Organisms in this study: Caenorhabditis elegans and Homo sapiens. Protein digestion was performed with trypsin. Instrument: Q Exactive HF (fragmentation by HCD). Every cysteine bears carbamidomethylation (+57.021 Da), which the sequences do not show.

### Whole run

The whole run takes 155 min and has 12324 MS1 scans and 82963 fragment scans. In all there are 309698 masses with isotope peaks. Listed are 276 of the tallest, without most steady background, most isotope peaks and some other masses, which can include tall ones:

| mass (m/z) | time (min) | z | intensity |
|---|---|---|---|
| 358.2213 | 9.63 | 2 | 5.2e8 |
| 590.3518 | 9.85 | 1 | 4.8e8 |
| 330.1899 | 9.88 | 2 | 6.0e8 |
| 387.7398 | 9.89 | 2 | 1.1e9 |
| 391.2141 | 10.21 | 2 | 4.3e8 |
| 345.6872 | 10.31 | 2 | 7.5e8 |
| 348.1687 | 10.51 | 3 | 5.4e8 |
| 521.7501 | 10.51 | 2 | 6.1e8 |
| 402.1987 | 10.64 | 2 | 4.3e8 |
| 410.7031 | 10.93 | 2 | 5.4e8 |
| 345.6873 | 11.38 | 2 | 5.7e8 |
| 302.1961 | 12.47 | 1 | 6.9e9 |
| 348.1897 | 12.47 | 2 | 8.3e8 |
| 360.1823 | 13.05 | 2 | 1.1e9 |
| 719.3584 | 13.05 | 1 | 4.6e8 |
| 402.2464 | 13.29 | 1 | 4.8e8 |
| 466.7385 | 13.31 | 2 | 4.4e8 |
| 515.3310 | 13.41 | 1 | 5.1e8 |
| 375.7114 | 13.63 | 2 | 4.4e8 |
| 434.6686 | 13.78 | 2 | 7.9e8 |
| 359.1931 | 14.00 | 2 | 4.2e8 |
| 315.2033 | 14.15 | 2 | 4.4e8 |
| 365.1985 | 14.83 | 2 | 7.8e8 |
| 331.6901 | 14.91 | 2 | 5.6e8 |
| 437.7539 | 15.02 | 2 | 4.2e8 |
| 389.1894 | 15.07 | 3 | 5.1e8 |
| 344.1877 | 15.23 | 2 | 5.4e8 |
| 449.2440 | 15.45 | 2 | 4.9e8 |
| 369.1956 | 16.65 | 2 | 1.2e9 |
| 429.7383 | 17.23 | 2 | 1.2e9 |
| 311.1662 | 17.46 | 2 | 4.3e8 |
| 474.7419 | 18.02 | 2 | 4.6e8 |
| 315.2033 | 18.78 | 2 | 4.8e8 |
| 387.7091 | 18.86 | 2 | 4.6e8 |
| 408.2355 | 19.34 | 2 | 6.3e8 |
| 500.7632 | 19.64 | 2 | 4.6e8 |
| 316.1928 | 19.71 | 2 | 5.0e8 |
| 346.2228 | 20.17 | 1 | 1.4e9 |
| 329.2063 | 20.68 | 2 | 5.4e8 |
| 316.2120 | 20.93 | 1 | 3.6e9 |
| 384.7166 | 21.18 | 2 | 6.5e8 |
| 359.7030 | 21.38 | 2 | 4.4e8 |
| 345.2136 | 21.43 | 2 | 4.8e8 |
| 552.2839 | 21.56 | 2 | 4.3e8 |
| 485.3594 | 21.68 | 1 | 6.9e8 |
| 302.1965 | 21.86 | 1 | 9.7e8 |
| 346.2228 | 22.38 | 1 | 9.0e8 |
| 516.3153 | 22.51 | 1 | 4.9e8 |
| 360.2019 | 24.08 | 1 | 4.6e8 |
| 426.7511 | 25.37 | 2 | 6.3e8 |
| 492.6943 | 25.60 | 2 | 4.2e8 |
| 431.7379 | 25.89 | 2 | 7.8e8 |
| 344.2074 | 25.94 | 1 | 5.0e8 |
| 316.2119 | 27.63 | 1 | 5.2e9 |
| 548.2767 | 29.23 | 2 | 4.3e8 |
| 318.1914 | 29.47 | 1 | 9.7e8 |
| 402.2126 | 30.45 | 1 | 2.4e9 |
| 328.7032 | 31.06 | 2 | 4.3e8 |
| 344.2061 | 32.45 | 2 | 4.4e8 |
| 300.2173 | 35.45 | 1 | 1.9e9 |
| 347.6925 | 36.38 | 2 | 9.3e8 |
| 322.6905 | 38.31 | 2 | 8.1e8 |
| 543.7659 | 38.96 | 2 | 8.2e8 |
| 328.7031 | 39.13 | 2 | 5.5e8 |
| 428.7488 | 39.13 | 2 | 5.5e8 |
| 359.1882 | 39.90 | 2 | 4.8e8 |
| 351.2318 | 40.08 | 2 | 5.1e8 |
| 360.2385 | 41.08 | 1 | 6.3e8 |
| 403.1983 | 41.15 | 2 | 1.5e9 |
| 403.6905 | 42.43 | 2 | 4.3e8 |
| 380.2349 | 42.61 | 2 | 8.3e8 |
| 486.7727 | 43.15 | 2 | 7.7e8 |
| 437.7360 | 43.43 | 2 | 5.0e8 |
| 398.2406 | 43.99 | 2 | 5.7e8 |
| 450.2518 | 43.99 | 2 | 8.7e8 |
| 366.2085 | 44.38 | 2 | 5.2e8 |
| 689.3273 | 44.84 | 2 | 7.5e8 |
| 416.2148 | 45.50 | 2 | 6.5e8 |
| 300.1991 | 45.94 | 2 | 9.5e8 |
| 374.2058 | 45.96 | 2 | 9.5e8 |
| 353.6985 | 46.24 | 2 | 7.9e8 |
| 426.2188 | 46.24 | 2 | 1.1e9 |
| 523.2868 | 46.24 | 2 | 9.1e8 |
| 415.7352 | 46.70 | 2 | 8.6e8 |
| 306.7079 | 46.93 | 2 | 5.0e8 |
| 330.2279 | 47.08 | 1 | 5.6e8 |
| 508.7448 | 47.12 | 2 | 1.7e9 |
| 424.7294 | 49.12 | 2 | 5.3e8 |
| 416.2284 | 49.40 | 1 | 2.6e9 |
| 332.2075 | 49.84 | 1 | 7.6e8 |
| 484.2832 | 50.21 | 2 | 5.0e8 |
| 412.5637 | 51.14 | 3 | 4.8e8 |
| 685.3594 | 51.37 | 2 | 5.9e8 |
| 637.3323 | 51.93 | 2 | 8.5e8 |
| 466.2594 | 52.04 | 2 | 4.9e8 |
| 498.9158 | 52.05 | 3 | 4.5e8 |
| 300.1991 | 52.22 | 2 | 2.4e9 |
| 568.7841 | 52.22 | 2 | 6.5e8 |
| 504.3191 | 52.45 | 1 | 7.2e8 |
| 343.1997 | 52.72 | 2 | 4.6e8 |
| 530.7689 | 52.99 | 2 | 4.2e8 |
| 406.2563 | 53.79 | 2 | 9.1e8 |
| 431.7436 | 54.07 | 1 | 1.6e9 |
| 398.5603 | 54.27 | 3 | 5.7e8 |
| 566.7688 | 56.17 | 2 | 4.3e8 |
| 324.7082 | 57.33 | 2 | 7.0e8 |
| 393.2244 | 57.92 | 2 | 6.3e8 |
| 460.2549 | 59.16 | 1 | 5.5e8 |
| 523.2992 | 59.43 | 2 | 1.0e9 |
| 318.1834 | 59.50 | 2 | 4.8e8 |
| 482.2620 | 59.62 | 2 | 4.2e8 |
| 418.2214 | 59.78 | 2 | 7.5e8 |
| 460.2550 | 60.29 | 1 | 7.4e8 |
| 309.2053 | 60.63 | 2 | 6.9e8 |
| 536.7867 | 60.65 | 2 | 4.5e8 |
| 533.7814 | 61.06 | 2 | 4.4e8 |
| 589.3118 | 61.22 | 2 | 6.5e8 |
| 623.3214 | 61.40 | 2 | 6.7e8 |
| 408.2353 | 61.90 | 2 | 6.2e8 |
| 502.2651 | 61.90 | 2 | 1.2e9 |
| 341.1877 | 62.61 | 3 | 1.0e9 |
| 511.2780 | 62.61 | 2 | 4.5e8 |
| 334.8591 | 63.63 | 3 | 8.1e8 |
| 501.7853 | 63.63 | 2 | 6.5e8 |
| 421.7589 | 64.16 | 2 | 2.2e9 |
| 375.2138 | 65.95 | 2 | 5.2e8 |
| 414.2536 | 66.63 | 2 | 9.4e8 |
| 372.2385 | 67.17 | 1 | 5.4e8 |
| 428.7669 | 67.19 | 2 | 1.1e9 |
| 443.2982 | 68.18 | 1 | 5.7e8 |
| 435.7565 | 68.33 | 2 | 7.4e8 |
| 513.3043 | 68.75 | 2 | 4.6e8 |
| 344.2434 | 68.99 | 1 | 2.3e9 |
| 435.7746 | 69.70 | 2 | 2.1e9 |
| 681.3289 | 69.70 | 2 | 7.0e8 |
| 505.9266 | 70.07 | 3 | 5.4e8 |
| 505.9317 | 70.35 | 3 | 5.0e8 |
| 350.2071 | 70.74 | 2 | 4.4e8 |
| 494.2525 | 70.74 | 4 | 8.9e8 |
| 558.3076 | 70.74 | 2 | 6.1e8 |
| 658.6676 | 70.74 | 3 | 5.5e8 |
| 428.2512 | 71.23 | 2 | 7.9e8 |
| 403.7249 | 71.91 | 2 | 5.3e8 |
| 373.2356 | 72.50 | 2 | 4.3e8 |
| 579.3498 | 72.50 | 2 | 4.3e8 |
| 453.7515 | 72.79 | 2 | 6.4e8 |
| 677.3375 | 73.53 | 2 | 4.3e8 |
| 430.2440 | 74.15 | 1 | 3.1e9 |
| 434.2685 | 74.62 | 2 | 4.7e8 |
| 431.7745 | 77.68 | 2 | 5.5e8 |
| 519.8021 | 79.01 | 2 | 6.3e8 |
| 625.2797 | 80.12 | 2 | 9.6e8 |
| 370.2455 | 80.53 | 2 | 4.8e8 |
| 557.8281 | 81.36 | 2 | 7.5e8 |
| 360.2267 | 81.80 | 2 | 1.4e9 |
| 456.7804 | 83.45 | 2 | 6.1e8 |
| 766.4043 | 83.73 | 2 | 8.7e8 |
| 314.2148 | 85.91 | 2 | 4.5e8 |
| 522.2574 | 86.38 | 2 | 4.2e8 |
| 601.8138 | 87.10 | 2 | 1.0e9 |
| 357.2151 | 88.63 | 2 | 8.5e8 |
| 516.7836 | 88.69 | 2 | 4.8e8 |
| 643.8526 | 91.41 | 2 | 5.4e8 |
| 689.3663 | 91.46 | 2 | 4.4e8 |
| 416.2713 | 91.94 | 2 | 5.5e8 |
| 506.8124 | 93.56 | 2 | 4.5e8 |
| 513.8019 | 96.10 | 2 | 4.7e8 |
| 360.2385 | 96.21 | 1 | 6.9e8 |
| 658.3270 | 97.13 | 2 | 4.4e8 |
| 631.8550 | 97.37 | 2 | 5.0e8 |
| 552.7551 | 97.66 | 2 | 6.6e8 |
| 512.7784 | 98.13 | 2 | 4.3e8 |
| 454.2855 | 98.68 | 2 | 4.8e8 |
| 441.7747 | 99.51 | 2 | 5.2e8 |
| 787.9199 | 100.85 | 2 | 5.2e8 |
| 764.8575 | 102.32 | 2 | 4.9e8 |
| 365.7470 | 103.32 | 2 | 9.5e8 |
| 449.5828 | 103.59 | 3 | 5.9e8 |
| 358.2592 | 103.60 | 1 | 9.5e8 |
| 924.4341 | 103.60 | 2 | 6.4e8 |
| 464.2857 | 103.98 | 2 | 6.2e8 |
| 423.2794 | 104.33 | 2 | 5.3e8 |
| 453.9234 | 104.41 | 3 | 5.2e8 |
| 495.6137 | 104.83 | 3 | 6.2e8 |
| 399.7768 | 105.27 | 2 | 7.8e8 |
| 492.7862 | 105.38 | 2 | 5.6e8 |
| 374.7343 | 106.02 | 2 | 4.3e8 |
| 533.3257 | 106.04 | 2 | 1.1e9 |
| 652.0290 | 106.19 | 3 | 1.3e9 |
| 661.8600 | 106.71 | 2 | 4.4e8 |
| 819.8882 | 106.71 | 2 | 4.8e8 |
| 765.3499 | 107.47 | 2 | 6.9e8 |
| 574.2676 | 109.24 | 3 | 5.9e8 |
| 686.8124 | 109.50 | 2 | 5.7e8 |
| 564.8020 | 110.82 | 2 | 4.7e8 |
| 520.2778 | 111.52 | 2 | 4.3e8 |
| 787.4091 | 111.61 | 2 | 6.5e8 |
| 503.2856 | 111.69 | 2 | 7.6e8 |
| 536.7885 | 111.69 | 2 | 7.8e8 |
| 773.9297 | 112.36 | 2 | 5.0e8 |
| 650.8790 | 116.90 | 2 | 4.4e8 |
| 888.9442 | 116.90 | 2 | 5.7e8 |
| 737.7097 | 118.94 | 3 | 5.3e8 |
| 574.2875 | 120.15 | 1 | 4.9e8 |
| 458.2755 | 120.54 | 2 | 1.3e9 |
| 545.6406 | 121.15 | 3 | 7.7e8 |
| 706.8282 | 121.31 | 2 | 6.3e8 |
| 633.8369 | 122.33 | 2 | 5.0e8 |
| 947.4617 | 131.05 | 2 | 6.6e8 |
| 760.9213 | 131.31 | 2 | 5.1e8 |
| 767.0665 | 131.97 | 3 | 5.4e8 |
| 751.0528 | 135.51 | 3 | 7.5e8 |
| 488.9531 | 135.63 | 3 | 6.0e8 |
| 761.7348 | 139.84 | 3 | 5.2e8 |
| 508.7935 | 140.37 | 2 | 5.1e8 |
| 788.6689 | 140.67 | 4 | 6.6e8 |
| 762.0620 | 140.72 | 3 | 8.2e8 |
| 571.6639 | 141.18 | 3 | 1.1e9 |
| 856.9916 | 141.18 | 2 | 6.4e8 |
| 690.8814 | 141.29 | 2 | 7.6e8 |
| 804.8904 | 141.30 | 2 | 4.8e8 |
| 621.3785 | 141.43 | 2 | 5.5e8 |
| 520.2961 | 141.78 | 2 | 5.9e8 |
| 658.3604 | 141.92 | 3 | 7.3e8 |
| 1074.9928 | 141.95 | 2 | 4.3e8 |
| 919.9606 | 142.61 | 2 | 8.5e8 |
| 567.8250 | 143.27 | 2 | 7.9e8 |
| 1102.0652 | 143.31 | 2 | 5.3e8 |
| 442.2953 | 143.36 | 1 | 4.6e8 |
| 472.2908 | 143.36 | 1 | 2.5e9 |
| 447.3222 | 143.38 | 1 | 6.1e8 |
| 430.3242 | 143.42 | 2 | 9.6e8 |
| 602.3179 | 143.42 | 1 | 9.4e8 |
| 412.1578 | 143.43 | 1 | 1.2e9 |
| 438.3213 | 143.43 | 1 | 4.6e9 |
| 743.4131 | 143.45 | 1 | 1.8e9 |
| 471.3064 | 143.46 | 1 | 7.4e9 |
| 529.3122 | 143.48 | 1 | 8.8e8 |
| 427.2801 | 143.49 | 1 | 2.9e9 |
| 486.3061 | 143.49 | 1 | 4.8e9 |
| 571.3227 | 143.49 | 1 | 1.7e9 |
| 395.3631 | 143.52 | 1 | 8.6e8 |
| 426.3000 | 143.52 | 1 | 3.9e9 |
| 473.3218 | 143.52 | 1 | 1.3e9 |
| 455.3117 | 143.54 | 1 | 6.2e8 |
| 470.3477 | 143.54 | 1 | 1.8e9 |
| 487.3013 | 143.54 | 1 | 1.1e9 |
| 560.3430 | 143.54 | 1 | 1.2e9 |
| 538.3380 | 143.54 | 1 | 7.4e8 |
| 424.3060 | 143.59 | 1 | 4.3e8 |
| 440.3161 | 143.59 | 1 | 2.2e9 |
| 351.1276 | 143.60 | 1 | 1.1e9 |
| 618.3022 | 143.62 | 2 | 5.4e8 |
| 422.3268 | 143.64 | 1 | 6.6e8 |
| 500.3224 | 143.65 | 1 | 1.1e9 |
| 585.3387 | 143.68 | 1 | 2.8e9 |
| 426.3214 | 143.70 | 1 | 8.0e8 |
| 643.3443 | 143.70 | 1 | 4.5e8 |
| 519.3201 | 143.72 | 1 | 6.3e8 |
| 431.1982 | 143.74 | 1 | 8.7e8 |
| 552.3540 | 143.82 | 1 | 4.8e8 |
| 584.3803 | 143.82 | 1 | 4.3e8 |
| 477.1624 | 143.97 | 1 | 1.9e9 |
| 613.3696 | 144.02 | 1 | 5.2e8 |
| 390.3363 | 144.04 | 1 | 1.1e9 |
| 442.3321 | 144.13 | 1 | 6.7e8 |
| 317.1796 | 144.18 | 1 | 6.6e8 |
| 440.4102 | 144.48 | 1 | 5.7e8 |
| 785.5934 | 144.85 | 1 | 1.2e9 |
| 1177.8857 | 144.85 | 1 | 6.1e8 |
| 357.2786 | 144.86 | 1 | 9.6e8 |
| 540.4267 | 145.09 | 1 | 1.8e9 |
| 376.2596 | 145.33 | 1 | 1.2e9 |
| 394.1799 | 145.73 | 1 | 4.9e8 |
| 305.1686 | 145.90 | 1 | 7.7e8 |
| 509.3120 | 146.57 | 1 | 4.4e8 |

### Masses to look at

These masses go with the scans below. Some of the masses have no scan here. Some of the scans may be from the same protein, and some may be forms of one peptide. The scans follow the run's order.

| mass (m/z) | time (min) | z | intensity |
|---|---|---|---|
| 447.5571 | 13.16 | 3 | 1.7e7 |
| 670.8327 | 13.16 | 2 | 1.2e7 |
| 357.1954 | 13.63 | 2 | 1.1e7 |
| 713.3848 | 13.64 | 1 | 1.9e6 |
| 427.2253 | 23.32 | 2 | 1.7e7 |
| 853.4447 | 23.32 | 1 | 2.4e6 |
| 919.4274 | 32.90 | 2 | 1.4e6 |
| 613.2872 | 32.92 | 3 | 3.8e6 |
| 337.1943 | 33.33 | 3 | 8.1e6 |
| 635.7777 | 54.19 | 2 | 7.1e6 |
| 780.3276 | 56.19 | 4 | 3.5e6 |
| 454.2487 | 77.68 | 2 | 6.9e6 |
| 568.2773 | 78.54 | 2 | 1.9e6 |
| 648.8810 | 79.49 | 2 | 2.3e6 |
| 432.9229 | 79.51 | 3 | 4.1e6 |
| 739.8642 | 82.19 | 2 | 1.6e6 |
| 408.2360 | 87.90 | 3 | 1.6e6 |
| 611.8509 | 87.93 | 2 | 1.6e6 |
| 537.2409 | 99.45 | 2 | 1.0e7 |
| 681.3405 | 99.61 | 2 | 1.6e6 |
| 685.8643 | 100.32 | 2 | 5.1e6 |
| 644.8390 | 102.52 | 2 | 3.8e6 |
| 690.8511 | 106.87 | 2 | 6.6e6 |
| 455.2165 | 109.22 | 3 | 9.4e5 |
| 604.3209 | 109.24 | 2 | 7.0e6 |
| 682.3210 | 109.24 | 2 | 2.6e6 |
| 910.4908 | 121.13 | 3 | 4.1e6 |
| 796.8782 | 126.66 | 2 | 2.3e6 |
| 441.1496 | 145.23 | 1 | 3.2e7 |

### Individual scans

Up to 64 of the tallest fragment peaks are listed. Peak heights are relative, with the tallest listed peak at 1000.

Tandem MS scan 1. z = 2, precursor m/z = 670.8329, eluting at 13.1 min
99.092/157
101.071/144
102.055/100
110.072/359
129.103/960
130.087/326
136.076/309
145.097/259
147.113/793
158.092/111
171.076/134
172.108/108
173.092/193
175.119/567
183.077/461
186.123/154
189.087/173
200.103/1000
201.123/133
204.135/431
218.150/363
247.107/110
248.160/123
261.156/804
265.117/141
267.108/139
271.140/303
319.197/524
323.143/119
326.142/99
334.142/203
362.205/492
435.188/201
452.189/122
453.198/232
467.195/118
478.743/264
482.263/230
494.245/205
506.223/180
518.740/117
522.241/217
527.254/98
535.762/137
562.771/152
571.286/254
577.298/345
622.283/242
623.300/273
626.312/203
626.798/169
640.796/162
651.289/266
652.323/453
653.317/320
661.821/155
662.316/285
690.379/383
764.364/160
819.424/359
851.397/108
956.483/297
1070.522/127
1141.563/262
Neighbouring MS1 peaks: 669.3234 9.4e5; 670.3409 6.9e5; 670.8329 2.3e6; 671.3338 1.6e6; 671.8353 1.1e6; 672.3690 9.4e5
Top hit: AQANHELSQTGGK
Match confidence: firm
Other contenders: -
Fragment matches: imm(Q) at 101.07, imm(E) at 102.06, imm(H) at 110.07, y1-H2O at 129.10, y1-NH3 at 130.09, y1 at 147.11, a2 at 172.11, b2-NH3 at 183.08, y2-H2O at 186.12, b2 at 200.10, internal-LS at 201.12, y2 at 204.14, y3 at 261.16, internal-HE at 267.11, b3 at 271.14, b6 2+ at 326.14, y4 at 362.21, internal-ANHE at 452.19, y9 2+ at 478.74, a5 at 494.25, b5 at 522.24, y10-NH3 2+ at 527.25, y10 2+ at 535.76, y11-NH3 2+ at 562.77, y11 2+ at 571.29, y6 at 577.30, y12-H2O 2+ at 626.31, y12-NH3 2+ at 626.80, b6 at 651.29, precursor-H2O 2+ at 661.82, precursor-NH3 2+ at 662.32, y7 at 690.38, b7 at 764.36, y8 at 819.42, b8 at 851.40, y9 at 956.48, y10 at 1070.52, y11 at 1141.56

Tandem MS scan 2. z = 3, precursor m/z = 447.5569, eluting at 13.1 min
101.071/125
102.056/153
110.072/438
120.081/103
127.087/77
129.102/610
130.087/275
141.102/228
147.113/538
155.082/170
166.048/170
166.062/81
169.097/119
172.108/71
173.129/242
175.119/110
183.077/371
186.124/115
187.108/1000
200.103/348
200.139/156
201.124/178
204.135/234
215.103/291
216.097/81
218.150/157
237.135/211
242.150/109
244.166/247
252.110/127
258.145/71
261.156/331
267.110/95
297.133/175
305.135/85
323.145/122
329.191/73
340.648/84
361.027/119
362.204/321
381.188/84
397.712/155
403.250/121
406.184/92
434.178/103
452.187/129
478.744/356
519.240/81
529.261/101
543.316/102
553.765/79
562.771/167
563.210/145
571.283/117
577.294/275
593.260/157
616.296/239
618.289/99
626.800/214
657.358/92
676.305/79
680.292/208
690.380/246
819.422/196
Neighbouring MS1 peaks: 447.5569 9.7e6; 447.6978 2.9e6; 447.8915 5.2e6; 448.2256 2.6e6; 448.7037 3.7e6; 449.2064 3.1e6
Same neutral mass as scan 1, in a different charge state and at about the same time. Recurring here: scan 1's y2, y3, y4, y6, y7, y8, y9 2+ and y11 2+.
Top hit: AQANHELSQTGGK
Match confidence: firm
Other contenders: -
Fragment matches: imm(Q) at 101.07, imm(E) at 102.06, imm(H) at 110.07, y1-H2O at 129.10, y1-NH3 at 130.09, y1 at 147.11, a2 at 172.11, internal-LS-CO at 173.13, b2-NH3 at 183.08, y2-H2O at 186.12, y2-NH3 at 187.11, b2 at 200.10, internal-LS at 201.12, y2 at 204.14, internal-SQ at 216.10, internal-NH at 252.11, y3 at 261.16, internal-HE at 267.11, internal-ANH at 323.15, y4 at 362.20, internal-ANHE at 452.19, y9 2+ at 478.74, y11-NH3 2+ at 562.77, y11 2+ at 571.28, y6 at 577.29, y12-NH3 2+ at 626.80, y7 at 690.38, y8 at 819.42

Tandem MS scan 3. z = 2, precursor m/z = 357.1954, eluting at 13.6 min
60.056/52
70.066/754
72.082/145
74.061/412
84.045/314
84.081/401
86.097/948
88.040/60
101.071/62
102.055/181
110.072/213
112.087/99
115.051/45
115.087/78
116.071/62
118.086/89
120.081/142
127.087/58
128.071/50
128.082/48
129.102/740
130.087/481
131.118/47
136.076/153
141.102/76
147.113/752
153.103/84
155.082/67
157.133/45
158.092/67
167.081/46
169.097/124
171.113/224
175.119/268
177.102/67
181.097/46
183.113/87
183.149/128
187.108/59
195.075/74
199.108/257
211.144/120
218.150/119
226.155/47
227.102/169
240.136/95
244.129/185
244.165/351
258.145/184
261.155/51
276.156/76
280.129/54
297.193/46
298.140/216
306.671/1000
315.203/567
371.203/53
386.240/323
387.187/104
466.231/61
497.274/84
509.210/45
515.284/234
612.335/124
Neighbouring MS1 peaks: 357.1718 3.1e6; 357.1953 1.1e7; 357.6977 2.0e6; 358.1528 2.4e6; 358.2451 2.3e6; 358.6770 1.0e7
Top hit: TPEAPAK
Match confidence: firm
Other contenders: -
Fragment matches: imm(P) at 70.07, a1 at 74.06, imm(E-H2O) at 84.05, imm(K-NH3) at 84.08, imm(E) at 102.06, y1-H2O at 129.10, y1-NH3 at 130.09, internal-AP-CO at 141.10, y1 at 147.11, internal-AP at 169.10, a2 at 171.11, b2-H2O at 181.10, b2 at 199.11, y2 at 218.15, internal-PE at 227.10, internal-APA at 240.14, y5 2+ at 258.15, internal-PEA-H2O at 280.13, y3-H2O at 297.19, internal-PEA at 298.14, y6 2+ at 306.67, y3 at 315.20, y4 at 386.24, internal-PEAPA at 466.23, y5-H2O at 497.27, y5 at 515.28, y6 at 612.34

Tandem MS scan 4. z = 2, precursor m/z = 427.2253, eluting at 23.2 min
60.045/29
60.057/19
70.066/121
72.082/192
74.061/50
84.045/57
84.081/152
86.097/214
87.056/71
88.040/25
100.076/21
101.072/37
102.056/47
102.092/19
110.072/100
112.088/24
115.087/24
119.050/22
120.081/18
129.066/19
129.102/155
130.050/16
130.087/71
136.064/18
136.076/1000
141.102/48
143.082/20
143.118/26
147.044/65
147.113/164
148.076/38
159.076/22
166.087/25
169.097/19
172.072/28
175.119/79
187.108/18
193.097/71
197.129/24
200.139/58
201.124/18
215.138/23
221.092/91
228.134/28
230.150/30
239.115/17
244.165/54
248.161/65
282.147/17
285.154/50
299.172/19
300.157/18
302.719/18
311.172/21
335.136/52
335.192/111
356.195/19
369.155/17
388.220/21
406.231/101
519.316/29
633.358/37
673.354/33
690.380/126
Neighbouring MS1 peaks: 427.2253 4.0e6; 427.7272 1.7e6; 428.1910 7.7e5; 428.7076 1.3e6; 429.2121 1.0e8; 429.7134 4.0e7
Top hit: YGNIASTK
Match confidence: firm
Other contenders: -
Fragment matches: imm(S) at 60.05, imm(T) at 74.06, imm(K-NH3) at 84.08, imm(L/I) at 86.10, imm(N) at 87.06, y1-H2O at 129.10, y1-NH3 at 130.09, imm(Y) at 136.08, y1 at 147.11, internal-AS at 159.08, internal-GN at 172.07, a2 at 193.10, internal-NI-CO at 200.14, b2 at 221.09, internal-NI at 228.13, y2-H2O at 230.15, y2 at 248.16, internal-GNI at 285.15, internal-NIA at 299.17, b3 at 335.14, y3 at 335.19, internal-GNIA at 356.20, y4-H2O at 388.22, y4 at 406.23, y5 at 519.32, y6 at 633.36, y7-NH3 at 673.35, y7 at 690.38

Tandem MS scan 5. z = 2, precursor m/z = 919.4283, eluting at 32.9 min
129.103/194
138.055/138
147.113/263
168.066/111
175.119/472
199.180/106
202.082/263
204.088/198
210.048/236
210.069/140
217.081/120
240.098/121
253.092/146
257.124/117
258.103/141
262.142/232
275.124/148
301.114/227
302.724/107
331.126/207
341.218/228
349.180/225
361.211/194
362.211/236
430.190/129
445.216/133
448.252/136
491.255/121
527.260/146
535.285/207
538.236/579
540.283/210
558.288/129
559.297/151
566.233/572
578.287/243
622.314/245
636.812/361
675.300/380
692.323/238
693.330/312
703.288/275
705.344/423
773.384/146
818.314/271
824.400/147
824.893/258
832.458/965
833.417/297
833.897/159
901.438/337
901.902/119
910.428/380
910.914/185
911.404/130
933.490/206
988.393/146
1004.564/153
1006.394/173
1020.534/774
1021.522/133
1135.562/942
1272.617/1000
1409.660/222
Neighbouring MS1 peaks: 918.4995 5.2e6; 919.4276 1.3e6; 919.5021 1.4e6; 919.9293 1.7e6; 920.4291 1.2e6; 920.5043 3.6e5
Top hit: GDQQHHDSTPLSSVSSR
Match confidence: firm
Other contenders: -
Fragment matches: y1 at 175.12, internal-HD at 253.09, internal-QQ at 257.12, internal-HH at 275.12, b3 at 301.11, y3 at 349.18, y4 at 448.25, y5 at 535.29, a5 at 538.24, b5 at 566.23, y6 at 622.31, y12 2+ at 636.81, a6 at 675.30, b6 at 703.29, y13 2+ at 705.34, b7 at 818.31, y15-H2O 2+ at 824.40, y15-NH3 2+ at 824.89, y8 at 832.46, precursor-H2O 2+ at 910.43, precursor-NH3 2+ at 910.91, y9 at 933.49, b9-H2O at 988.39, b9 at 1006.39, y10 at 1020.53, y11 at 1135.56, y12 at 1272.62, y13 at 1409.66

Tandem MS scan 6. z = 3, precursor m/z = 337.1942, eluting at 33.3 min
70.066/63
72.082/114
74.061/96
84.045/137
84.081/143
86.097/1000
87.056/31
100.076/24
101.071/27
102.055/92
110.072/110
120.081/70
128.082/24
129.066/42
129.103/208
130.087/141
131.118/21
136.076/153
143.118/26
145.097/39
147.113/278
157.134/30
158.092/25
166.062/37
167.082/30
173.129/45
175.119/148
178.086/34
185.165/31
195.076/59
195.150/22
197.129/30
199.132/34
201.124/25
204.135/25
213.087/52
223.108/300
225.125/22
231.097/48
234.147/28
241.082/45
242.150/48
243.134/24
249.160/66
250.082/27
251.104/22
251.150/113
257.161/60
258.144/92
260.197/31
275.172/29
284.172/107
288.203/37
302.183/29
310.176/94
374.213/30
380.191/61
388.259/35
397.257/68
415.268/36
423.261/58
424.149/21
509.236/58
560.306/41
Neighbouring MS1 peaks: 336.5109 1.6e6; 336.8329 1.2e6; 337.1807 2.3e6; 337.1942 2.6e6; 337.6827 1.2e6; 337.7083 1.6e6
Top hit: IHEEIIQK
Match confidence: fair
Other contenders: -
Fragment matches: y1 2+ at 74.06, imm(E-H2O) at 84.05, imm(K-NH3) at 84.08, imm(L/I) at 86.10, imm(Q) at 101.07, imm(E) at 102.06, imm(H) at 110.07, y1-H2O at 129.10, y1-NH3 at 130.09, y1 at 147.11, b2 at 251.15, y2-H2O at 257.16, y2-NH3 at 258.14, y2 at 275.17, b3 at 380.19, y3 at 388.26, b4 at 509.24

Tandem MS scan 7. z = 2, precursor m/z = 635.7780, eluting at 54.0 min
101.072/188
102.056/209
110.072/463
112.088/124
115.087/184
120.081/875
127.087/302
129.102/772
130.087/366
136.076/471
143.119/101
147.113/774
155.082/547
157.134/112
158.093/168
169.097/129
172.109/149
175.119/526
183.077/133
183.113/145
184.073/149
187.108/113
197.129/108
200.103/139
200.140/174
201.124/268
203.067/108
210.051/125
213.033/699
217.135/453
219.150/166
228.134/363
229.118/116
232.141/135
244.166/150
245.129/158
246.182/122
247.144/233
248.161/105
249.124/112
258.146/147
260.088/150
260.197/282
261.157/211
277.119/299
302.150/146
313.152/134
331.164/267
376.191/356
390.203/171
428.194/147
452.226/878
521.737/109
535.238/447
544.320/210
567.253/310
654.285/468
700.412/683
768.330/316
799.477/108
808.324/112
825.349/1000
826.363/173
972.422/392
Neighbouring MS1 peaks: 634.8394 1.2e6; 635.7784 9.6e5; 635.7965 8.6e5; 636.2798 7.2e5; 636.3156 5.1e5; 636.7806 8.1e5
Top hit: GSGPFGNSN(+0.98)GYGR
Match confidence: firm
Other contenders: -
Fragment matches: imm(R-NH3) at 112.09, imm(F) at 120.08, imm(Y) at 136.08, y1-NH3 at 158.09, y1 at 175.12, b3-H2O at 184.07, y2 at 232.14, internal-SN(+0.98)G at 260.09, internal-GPF at 302.15, b5-H2O at 428.19, y4 at 452.23, y10 2+ at 535.24, y5 at 567.25, y6 at 654.29, y7 at 768.33, y8-NH3 at 808.32, y8 at 825.35, y9 at 972.42

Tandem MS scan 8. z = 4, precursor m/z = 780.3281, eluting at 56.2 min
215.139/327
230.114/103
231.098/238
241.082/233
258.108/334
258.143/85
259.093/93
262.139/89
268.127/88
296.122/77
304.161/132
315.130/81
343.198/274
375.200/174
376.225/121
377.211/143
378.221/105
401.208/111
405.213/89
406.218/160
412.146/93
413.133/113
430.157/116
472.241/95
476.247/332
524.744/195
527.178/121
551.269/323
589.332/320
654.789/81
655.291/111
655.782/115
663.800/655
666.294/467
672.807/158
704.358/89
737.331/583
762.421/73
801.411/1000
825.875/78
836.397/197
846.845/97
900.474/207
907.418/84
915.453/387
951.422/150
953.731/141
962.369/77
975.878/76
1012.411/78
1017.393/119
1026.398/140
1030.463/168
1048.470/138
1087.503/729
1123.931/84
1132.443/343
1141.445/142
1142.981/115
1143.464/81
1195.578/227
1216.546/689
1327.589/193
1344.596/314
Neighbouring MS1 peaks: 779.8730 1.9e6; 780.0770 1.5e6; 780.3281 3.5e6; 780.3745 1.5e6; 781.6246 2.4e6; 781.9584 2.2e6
Top hit: EETDDDKFEENDERESTPDVADSSTEK isolated at M+1
Match confidence: good
Other contenders: -
Fragment matches: a2 at 231.10, b2-H2O at 241.08, y2-H2O at 258.14, b2 at 259.09, internal-KFE at 405.21, y10 2+ at 524.74, y5 at 551.27, y6 at 666.29, y7 at 737.33, y15 2+ at 825.88, y8 at 836.40, y9 at 951.42, y25 3+ at 953.73, b8-H2O at 962.37, b16-H2O 2+ at 975.88, b17-H2O 2+ at 1026.40, y10-H2O at 1030.46, y10 at 1048.47, b19-H2O 2+ at 1132.44, b19 2+ at 1141.45, y20 2+ at 1142.98

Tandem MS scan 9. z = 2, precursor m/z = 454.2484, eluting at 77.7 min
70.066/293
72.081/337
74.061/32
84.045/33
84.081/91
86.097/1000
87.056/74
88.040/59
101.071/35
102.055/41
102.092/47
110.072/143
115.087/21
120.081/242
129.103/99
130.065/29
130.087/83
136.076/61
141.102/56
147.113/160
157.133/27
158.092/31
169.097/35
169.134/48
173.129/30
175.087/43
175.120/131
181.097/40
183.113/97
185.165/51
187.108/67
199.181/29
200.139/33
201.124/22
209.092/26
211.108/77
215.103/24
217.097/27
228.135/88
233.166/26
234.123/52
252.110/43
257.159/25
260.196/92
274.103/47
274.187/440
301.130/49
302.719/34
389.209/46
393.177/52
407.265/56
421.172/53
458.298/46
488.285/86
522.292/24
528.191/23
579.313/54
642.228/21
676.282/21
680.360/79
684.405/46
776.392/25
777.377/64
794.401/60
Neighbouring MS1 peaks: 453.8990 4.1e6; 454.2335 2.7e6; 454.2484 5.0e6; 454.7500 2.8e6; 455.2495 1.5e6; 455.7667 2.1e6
Top hit: LNTGDFIK
Match confidence: firm
Other contenders: -
Fragment matches: imm(T) at 74.06, imm(K-NH3) at 84.08, imm(L/I) at 86.10, imm(N) at 87.06, imm(D) at 88.04, imm(F) at 120.08, y1-H2O at 129.10, y1-NH3 at 130.09, y1 at 147.11, a2 at 200.14, b2-NH3 at 211.11, b2 at 228.14, y2 at 260.20, internal-TGD at 274.10, y3 at 407.27, internal-TGDF at 421.17, y4 at 522.29, y5 at 579.31, y6 at 680.36, y7-H2O at 776.39, y7-NH3 at 777.38, y7 at 794.40

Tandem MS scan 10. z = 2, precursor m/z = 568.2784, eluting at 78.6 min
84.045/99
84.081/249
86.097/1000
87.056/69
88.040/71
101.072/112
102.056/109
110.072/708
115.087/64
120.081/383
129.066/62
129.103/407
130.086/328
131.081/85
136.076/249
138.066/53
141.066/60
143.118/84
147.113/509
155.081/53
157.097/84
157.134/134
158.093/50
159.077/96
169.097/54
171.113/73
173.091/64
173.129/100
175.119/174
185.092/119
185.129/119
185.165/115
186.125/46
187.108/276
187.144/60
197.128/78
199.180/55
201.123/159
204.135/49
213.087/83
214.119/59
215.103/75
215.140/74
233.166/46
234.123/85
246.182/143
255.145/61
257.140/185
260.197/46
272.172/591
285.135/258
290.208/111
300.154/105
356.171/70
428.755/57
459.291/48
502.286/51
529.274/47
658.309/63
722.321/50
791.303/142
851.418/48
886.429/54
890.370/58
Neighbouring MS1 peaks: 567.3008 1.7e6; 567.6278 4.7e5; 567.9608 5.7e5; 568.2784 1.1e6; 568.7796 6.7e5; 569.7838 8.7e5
Top hit: HFFDEDVVK
Match confidence: good
Other contenders: -
Fragment matches: imm(E-H2O) at 84.05, imm(K-NH3) at 84.08, imm(D) at 88.04, imm(E) at 102.06, imm(H) at 110.07, imm(F) at 120.08, y1-H2O at 129.10, y1-NH3 at 130.09, y1 at 147.11, y2 at 246.18, a2 at 257.14, b2 at 285.14, b6 at 791.30, y7 at 851.42, b7 at 890.37

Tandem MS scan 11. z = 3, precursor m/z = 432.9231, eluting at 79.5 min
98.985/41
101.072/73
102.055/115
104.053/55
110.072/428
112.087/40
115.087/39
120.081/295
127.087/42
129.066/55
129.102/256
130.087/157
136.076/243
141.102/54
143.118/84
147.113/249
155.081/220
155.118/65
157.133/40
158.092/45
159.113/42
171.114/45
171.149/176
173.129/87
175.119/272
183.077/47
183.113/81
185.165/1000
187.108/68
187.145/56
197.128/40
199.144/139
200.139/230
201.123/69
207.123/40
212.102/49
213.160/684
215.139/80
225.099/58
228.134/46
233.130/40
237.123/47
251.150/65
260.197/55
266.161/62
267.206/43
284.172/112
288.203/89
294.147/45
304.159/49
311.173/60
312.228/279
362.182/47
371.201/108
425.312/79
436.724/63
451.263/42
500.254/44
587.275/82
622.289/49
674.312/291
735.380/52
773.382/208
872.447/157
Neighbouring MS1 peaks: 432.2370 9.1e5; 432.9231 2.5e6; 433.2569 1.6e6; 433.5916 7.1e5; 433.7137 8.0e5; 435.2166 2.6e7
Top hit: LVVLVVSSESHK
Match confidence: firm
Other contenders: -
Fragment matches: imm(E) at 102.06, imm(H) at 110.07, y1-H2O at 129.10, y1-NH3 at 130.09, y1 at 147.11, internal-VS-CO at 159.11, internal-VV-CO at 171.15, a2 at 185.17, internal-VS at 187.11, internal-VV at 199.14, b2 at 213.16, internal-SH at 225.10, y2-H2O at 266.16, y2 at 284.17, y5 2+ at 294.15, b3 at 312.23, y3 at 371.20, b4 at 425.31, y8 2+ at 436.72, y4 at 500.25, y5 at 587.28, y6 at 674.31, y7 at 773.38, y8 at 872.45

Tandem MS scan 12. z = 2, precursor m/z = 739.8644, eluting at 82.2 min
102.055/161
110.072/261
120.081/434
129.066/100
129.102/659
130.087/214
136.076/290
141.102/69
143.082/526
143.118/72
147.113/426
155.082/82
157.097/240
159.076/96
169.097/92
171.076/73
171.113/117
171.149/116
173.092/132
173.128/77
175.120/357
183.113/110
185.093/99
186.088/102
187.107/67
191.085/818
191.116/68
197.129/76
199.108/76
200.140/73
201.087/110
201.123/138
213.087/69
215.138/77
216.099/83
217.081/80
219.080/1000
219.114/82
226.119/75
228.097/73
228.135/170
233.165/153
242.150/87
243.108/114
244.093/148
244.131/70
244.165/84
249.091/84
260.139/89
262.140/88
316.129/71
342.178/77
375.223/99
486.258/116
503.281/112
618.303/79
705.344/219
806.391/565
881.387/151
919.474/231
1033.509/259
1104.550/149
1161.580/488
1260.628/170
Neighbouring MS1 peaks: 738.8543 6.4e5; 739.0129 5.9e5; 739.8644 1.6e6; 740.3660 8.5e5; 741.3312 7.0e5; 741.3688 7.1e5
Top hit: SMVGANITSDQLDK
Match confidence: firm
Other contenders: -
Fragment matches: internal-GA at 129.07, y1-H2O at 129.10, y1-NH3 at 130.09, y1 at 147.11, internal-VG at 157.10, internal-AN at 186.09, a2 at 191.09, internal-IT-H2O at 197.13, internal-NI-CO at 200.14, internal-IT at 215.14, internal-DQ-CO at 216.10, b2 at 219.08, internal-NI at 228.14, internal-QL at 242.15, internal-GAN at 243.11, internal-DQ at 244.09, y2-H2O at 244.13, y2 at 262.14, internal-VGAN at 342.18, y3 at 375.22, y4-NH3 at 486.26, y4 at 503.28, y5 at 618.30, y6 at 705.34, y7 at 806.39, y8 at 919.47, y9 at 1033.51, y10 at 1104.55, y11 at 1161.58, y12 at 1260.63

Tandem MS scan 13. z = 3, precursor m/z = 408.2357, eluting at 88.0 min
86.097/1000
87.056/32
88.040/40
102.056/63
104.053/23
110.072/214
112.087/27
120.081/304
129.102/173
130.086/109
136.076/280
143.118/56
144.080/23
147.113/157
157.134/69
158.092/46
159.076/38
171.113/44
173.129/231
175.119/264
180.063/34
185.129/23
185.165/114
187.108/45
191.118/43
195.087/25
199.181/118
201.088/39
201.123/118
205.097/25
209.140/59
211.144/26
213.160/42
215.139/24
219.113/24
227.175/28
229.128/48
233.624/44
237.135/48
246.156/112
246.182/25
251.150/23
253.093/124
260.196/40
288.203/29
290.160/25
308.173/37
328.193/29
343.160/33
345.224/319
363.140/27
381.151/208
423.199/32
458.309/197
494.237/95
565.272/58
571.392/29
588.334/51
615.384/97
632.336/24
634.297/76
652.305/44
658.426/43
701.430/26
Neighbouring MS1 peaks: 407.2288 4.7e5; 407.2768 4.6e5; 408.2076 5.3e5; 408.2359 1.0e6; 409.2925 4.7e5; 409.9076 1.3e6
Top hit: DHQIASLIVAR
Match confidence: firm
Other contenders: -
Fragment matches: imm(L/I) at 86.10, a1 at 88.04, imm(H) at 110.07, imm(R-NH3) at 112.09, internal-VA-CO at 143.12, internal-IA-CO at 157.13, y1-NH3 at 158.09, internal-AS at 159.08, internal-VA at 171.11, internal-SL-CO at 173.13, y1 at 175.12, internal-IA at 185.13, internal-IV-CO at 185.17, internal-LI-CO at 199.18, internal-SL at 201.12, internal-IV at 213.16, internal-LI at 227.18, y2-NH3 at 229.13, y2 at 246.16, b2 at 253.09, y3 at 345.22, b3-H2O at 363.14, b3 at 381.15, y4 at 458.31, b4 at 494.24, b5 at 565.27, y5 at 571.39, b6-H2O at 634.30, b6 at 652.31, y6 at 658.43

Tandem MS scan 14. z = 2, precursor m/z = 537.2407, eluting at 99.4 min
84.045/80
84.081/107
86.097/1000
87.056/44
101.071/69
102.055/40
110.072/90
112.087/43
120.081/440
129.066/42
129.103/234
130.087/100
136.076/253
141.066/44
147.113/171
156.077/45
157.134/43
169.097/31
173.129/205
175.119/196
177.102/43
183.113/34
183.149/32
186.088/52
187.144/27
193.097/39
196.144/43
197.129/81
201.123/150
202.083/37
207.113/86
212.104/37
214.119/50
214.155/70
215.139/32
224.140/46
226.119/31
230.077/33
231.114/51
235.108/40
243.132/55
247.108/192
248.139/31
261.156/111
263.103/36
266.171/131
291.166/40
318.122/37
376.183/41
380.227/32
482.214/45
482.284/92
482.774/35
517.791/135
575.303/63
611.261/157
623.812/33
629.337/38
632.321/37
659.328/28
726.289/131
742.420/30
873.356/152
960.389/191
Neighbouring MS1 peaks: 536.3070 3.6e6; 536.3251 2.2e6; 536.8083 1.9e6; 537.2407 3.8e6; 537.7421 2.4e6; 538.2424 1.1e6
Top hit: ISFDEFCR
Match confidence: good
Other contenders: -
Fragment matches: imm(E-H2O) at 84.05, imm(L/I) at 86.10, imm(E) at 102.06, imm(R-NH3) at 112.09, imm(F) at 120.08, a2 at 173.13, y1 at 175.12, b2-H2O at 183.11, b2 at 201.12, internal-SF-CO at 207.11, internal-SF at 235.11, internal-FD at 263.10, y2-NH3 at 318.12, y3 at 482.21, y4 at 611.26, y5 at 726.29, y6 at 873.36, y7 at 960.39

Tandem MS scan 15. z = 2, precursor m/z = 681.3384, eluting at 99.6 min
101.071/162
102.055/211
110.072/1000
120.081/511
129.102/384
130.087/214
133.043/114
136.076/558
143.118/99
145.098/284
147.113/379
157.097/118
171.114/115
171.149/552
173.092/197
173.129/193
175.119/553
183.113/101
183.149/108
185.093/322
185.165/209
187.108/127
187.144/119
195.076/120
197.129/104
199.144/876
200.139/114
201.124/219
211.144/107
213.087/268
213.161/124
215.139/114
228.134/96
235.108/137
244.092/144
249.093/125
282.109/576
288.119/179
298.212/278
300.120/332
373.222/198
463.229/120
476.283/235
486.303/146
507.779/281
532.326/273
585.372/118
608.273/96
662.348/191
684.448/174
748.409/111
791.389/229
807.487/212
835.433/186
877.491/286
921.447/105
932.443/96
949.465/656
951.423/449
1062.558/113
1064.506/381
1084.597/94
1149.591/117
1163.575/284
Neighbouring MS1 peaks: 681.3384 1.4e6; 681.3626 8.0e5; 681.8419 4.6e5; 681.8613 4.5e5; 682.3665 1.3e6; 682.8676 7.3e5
Top hit: DPSINSSEPLFR
Match confidence: good
Other contenders: -
Fragment matches: imm(E) at 102.06, imm(F) at 120.08, y1 at 175.12, a2 at 185.09, b2-H2O at 195.08, b2 at 213.09, b3-H2O at 282.11, b3 at 300.12, y4 at 532.33, y7 at 835.43, y8-NH3 at 932.44, y9 at 1062.56, y10 at 1149.59
Probable second peptide in the scan: VVVLCEADSLTR (2+), giving b2 at 199.14, b3 at 298.21, y4 at 476.28, y6 at 662.35, y7 at 791.39, y8 at 951.42, y9 at 1064.51, y10 at 1163.58

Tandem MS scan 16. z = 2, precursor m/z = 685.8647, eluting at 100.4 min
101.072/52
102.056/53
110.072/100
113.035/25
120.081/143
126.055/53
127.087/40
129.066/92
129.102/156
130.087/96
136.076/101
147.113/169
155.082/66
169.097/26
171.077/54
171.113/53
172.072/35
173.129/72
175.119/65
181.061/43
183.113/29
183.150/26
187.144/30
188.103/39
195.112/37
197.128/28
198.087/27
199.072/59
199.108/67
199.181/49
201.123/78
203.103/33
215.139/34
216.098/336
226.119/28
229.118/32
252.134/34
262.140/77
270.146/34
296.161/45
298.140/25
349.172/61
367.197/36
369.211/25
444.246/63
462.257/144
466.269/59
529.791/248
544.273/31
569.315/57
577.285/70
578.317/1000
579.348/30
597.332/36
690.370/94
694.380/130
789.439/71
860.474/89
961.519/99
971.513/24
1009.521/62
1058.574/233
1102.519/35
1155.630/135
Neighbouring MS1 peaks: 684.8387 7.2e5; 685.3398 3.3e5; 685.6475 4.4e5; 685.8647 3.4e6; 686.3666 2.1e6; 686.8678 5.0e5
Top hit: TNPPTAVLDLSDK
Match confidence: firm
Other contenders: -
Fragment matches: y1-H2O at 129.10, y1-NH3 at 130.09, y1 at 147.11, internal-AV at 171.11, internal-LS-CO at 173.13, internal-LS-H2O at 183.11, a2 at 188.10, internal-PP at 195.11, b2-H2O at 198.09, b2-NH3 at 199.07, internal-PT at 199.11, internal-LS at 201.12, b2 at 216.10, internal-LD at 229.12, internal-PTA-H2O at 252.13, y2 at 262.14, internal-PTA at 270.15, internal-PPT at 296.16, y3 at 349.17, internal-PPTA at 367.20, internal-PTAV at 369.21, y4-H2O at 444.25, y4 at 462.26, internal-PPTAV at 466.27, y10 2+ at 529.79, y11-H2O 2+ at 569.32, y5 at 577.29, y11 2+ at 578.32, internal-PPTAVL at 579.35, y6 at 690.37, y7 at 789.44, y8 at 860.47, y9 at 961.52, y10 at 1058.57, y11 at 1155.63

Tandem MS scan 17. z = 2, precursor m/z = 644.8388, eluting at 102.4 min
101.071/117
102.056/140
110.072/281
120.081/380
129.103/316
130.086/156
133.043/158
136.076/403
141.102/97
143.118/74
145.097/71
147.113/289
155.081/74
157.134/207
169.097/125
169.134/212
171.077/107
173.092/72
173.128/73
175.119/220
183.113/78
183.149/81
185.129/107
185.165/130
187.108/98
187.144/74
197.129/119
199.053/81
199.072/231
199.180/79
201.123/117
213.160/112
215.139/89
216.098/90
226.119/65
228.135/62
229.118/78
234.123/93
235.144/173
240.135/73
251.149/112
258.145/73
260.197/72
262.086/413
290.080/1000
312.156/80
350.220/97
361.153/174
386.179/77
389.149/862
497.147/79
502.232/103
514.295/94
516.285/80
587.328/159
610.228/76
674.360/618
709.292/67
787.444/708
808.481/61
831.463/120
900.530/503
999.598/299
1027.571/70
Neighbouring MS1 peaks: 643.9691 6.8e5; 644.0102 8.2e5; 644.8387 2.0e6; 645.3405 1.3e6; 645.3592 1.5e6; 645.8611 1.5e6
Top hit: CEVIISALNGGR
Match confidence: firm
Other contenders: -
Fragment matches: imm(E) at 102.06, a1 at 133.04, internal-AL-CO at 157.13, internal-IS-CO at 173.13, y1 at 175.12, internal-IS-H2O at 183.11, internal-AL at 185.13, internal-VI-CO at 185.17, internal-IS at 201.12, internal-VI at 213.16, internal-LN at 228.14, internal-EV at 229.12, a2 at 262.09, b2 at 290.08, a3 at 361.15, y4-NH3 at 386.18, b3 at 389.15, b4 at 502.23, y5 at 516.29, y6 at 587.33, y7 at 674.36, y8 at 787.44, y9 at 900.53, y10 at 999.60

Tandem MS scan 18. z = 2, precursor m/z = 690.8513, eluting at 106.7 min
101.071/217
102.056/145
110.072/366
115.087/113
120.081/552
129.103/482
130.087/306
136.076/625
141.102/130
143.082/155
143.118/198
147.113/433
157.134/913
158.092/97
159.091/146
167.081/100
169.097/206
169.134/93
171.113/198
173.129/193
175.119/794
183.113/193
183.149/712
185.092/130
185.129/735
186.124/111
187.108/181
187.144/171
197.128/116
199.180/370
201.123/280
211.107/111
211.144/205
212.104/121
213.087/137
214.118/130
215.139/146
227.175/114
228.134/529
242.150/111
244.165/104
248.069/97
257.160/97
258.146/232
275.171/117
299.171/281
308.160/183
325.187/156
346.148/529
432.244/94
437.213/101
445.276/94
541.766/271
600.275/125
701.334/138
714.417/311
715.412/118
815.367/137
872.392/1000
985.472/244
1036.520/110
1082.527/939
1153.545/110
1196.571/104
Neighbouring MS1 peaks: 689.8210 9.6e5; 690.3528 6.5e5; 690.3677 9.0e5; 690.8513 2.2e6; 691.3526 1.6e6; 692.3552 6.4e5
Top hit: ALNPIGNTYFDR
Match confidence: firm
Other contenders: -
Fragment matches: imm(F) at 120.08, imm(Y) at 136.08, internal-IG-CO at 143.12, a2 at 157.13, y1-NH3 at 158.09, internal-IG at 171.11, y1 at 175.12, internal-PI-CO at 183.15, b2 at 185.13, internal-PI at 211.14, internal-NP at 212.10, internal-LN at 228.13, b3 at 299.17, internal-LNP at 325.19, y3 at 437.21, y9 2+ at 541.77, y4 at 600.28, y6 at 815.37, y7 at 872.39, y8 at 985.47, y9 at 1082.53, y10 at 1196.57

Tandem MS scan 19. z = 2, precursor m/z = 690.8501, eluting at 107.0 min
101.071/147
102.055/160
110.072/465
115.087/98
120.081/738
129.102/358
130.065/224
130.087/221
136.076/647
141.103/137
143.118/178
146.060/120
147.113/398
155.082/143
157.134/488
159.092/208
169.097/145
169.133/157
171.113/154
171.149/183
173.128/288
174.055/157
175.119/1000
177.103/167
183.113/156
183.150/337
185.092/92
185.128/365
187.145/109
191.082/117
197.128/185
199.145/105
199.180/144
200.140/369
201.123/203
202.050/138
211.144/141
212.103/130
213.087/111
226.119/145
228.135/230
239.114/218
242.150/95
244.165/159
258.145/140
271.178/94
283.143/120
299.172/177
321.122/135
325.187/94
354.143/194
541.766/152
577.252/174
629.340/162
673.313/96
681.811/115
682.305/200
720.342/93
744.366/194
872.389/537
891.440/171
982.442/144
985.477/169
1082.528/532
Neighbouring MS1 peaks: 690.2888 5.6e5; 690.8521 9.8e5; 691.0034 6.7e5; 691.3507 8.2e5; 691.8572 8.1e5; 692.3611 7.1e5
Same precursor as scan 18 and at about the same time. Recurring here: that scan's b2, b3, y1, y7, y8, y9 and y9 2+.
Top hit: ALNPIGNTYFDR
Match confidence: good
Other contenders: -
Fragment matches: imm(F) at 120.08, imm(Y) at 136.08, a2 at 157.13, y1 at 175.12, b2 at 185.13, a3 at 271.18, b3 at 299.17, internal-LNP at 325.19, y9 2+ at 541.77, y7 at 872.39, y8 at 985.48, y9 at 1082.53

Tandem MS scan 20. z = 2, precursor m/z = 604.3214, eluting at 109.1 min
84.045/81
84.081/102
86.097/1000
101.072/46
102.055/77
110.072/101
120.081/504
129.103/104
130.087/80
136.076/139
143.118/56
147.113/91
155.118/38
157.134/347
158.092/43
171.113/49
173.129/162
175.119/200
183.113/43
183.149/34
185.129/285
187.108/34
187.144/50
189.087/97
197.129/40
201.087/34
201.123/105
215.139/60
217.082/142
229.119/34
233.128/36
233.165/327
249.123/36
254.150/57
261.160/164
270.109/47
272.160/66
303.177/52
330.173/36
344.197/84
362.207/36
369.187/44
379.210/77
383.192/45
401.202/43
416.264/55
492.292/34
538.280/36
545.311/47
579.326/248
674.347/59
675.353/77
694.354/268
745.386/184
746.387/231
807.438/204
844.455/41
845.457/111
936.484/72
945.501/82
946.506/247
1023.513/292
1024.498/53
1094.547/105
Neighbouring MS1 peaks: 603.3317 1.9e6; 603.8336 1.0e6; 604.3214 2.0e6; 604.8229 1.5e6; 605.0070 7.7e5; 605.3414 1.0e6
Top hit: LASEIDSLGFR
Match confidence: firm
Other contenders: -
Fragment matches: imm(E-H2O) at 84.05, imm(L/I) at 86.10, imm(E) at 102.06, imm(F) at 120.08, internal-LG-CO at 143.12, a2 at 157.13, y1-NH3 at 158.09, internal-LG at 171.11, internal-SL-CO at 173.13, y1 at 175.12, internal-SL-H2O at 183.11, b2 at 185.13, internal-SE-CO at 189.09, internal-SL at 201.12, internal-SE at 217.08, internal-ID at 229.12, b3-H2O at 254.15, b3 at 272.16, y3 at 379.21, b4-H2O at 383.19, b4 at 401.20, y4 at 492.29, y5 at 579.33, y6 at 694.35, y7 at 807.44, y8 at 936.48, y9 at 1023.51, y10 at 1094.55
Probable second peptide in the scan: LFTVAEEIGAR (2+), giving b2 at 261.16, y3 at 303.18, b3 at 362.21, y4 at 416.26, y6 at 674.35, y7 at 745.39, y8 at 844.46, y9 at 945.50

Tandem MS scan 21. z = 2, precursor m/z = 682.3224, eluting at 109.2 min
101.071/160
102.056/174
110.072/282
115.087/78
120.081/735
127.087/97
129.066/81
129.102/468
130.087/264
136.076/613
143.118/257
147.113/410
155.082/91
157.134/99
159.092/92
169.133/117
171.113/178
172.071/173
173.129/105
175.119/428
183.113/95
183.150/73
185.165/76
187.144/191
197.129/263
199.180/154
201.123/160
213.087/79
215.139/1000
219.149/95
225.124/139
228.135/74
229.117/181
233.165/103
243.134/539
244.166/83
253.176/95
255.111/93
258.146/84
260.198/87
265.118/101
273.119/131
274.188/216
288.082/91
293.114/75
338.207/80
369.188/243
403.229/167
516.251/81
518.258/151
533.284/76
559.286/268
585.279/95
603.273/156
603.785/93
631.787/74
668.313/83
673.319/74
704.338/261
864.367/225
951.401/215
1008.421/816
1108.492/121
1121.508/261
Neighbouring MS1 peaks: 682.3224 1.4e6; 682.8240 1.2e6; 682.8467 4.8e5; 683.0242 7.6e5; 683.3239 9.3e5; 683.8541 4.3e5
Top hit: ELLGSCWDEVR
Match confidence: firm
Other contenders: -
Fragment matches: a1 at 102.06, imm(W) at 159.09, y1 at 175.12, a2 at 215.14, b2-H2O at 225.12, b2 at 243.13, internal-LGS at 258.15, y2 at 274.19, b3-H2O at 338.21, y3 at 403.23, y4 at 518.26, precursor-H2O 2+ at 673.32, y5 at 704.34, y6 at 864.37, y7 at 951.40, y8 at 1008.42, y9 at 1121.51

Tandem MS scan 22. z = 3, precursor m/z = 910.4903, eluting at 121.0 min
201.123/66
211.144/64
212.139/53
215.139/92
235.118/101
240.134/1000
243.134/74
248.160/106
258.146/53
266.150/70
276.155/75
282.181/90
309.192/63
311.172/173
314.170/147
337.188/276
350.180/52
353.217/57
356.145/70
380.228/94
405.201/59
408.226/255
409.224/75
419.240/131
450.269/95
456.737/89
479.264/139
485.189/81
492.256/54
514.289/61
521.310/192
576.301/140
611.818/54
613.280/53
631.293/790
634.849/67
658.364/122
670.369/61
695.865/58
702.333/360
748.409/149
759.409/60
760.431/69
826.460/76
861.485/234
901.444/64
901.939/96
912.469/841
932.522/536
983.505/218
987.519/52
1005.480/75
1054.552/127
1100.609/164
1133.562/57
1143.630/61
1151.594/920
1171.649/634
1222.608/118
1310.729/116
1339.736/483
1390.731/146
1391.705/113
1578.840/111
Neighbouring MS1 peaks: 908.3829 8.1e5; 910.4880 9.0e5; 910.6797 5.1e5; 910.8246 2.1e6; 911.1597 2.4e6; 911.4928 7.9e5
Top hit: AIEVTPHLAPAAPAPAAPAAPIAPEEEK
Match confidence: firm
Other contenders: -
Fragment matches: internal-VT at 201.12, internal-PI at 211.14, internal-IE-CO at 215.14, internal-PH at 235.12, internal-APA at 240.13, internal-IE at 243.13, y2-H2O at 258.15, internal-PAP at 266.15, y2 at 276.16, internal-LAP at 282.18, internal-APAA at 311.17, b3 at 314.17, internal-PAAP at 337.19, internal-LAPA at 353.22, internal-PEE at 356.15, y3 at 405.20, internal-PAAPA at 408.23, internal-PHLA at 419.24, internal-PAAPI at 450.27, y8 2+ at 456.74, internal-PAAPAA at 479.26, internal-PEEE at 485.19, y9 2+ at 492.26, b5 at 514.29, internal-PAAPIA at 521.31, y11 2+ at 576.30, y12 2+ at 611.82, y5-H2O at 613.28, y5 at 631.29, b13 2+ at 634.85, b14 2+ at 670.37, y14 2+ at 695.87, y6 at 702.33, b7 at 748.41, b8 at 861.49, y8 at 912.47, b9 at 932.52, y9 at 983.51, y10 at 1054.55, b11 at 1100.61, y11 at 1151.59, b12 at 1171.65, b14 at 1339.74, y14 at 1390.73

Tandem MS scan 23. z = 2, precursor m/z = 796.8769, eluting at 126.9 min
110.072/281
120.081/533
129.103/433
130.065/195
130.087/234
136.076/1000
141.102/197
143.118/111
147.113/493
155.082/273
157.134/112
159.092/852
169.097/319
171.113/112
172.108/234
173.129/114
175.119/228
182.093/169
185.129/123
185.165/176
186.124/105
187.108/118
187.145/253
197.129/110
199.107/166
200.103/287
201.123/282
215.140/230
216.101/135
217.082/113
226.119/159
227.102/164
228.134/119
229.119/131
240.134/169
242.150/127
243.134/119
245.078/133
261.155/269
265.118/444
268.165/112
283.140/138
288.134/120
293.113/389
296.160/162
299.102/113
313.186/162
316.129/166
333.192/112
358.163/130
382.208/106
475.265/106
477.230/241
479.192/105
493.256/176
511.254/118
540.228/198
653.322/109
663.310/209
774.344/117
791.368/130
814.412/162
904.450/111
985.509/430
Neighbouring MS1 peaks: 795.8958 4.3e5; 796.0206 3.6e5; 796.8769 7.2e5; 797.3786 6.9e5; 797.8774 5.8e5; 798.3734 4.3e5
Top hit: YEWEPANVEAAWK
Match confidence: good
Other contenders: -
Fragment matches: y1-H2O at 129.10, y1-NH3 at 130.09, imm(Y) at 136.08, y1 at 147.11, imm(W) at 159.09, a2 at 265.12, internal-PAN at 283.14, b2 at 293.11, y2 at 333.19, internal-PANV at 382.21, y4 at 475.27, b3 at 479.19, y9 2+ at 493.26, internal-PANVE at 511.25, y9 at 985.51
Probable second peptide in the scan: QALEDMIQWSENK (2+), giving b2 at 200.10, y2 at 261.16, b3 at 313.19, y4 at 477.23, y5 at 663.31, y6 at 791.37, y7 at 904.45

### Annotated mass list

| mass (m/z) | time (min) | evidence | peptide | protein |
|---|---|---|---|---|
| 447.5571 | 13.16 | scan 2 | AQANHELSQTGGK | ifg-1 |
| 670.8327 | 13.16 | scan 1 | AQANHELSQTGGK | ifg-1 |
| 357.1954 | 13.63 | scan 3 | TPEAPAK | ifg-1 |
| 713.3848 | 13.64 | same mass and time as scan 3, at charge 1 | TPEAPAK | ifg-1 |
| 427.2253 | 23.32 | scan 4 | YGNIASTK | sup-26 |
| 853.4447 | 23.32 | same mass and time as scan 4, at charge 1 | YGNIASTK | sup-26 |
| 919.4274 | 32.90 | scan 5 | GDQQHHDSTPLSSVSSR | sup-26 |
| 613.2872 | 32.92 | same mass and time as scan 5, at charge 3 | GDQQHHDSTPLSSVSSR | sup-26 |
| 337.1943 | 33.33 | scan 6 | IHEEIIQK (uncertain) | mrp-5, if the peptide is right |
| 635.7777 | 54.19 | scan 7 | GSGPFGNSN(+0.98)GYGR | sup-26 |
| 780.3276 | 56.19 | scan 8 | EETDDDKFEENDERESTPDVADSSTEK isolated at M+1 | ifg-1 |
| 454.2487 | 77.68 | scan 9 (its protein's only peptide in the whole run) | LNTGDFIK | C35A5.6 (rests on one peptide) |
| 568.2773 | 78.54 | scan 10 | HFFDEDVVK | ubr-1 |
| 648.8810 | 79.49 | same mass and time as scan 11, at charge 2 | LVVLVVSSESHK | Thioredoxin domain-containing protein (Q9N4L6) |
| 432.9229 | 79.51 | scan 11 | LVVLVVSSESHK | Thioredoxin domain-containing protein (Q9N4L6) |
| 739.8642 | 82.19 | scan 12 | SMVGANITSDQLDK | chpf-1 |
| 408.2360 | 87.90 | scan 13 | DHQIASLIVAR | ANK_REP_REGION domain-containing protein (O45398) |
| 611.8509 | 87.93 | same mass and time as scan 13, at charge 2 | DHQIASLIVAR | ANK_REP_REGION domain-containing protein (O45398) |
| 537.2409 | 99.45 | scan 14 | ISFDEFCR | chpf-1 |
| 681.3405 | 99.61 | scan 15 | DPSINSSEPLFR | ubr-1 |
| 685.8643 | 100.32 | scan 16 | TNPPTAVLDLSDK | Thioredoxin domain-containing protein (Q9N4L6) |
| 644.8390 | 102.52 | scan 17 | CEVIISALNGGR | sup-26 |
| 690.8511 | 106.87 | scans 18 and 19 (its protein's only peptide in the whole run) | ALNPIGNTYFDR | lys-3 (rests on one peptide) |
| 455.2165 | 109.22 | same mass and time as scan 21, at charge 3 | ELLGSCWDEVR | C14C10.5 |
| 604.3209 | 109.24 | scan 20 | LASEIDSLGFR | ATP-dependent RNA helicase (P91340) |
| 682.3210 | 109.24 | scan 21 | ELLGSCWDEVR | C14C10.5 |
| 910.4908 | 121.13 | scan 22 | AIEVTPHLAPAAPAPAAPAAPIAPEEEK | ifg-1 |
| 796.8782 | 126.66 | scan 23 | YEWEPANVEAAWK | C14C10.5 |
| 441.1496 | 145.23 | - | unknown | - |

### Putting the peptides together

- Scans 1, 2, 3, 8 and 22: 4 peptides of MIF4G domain-containing protein (ifg-1, A0A486WX07). These scans cover residues 156-183, 256-262, 317-343 and 583-595 of its 1160 residues.
- Scans 4, 5, 7 and 17: 4 peptides of RRM domain-containing protein (sup-26, D5MCQ5). These scans cover residues 50-62, 68-84, 130-137 and 241-252 of its 464 residues.
- Scans 10 and 15: 2 peptides of E3 ubiquitin-protein ligase ubr-1 (ubr-1, P91133). These scans cover residues 1184-1192 and 1842-1853 of its 2058 residues.
- Scans 11 and 16: 2 peptides of Thioredoxin domain-containing protein (CELE_ZK973.11, Q9N4L6). These scans cover residues 24-36 and 247-258 of its 447 residues.
- Scans 12 and 14: 2 peptides of EF-hand domain-containing protein (chpf-1, Q23643). These scans cover residues 141-154 and 171-178 of its 195 residues.
- Scans 21 and 23: 2 peptides of Proteasome activator complex subunit 4 (C14C10.5, Q17971). These scans cover residues 1138-1150 and 1597-1607 of its 1908 residues.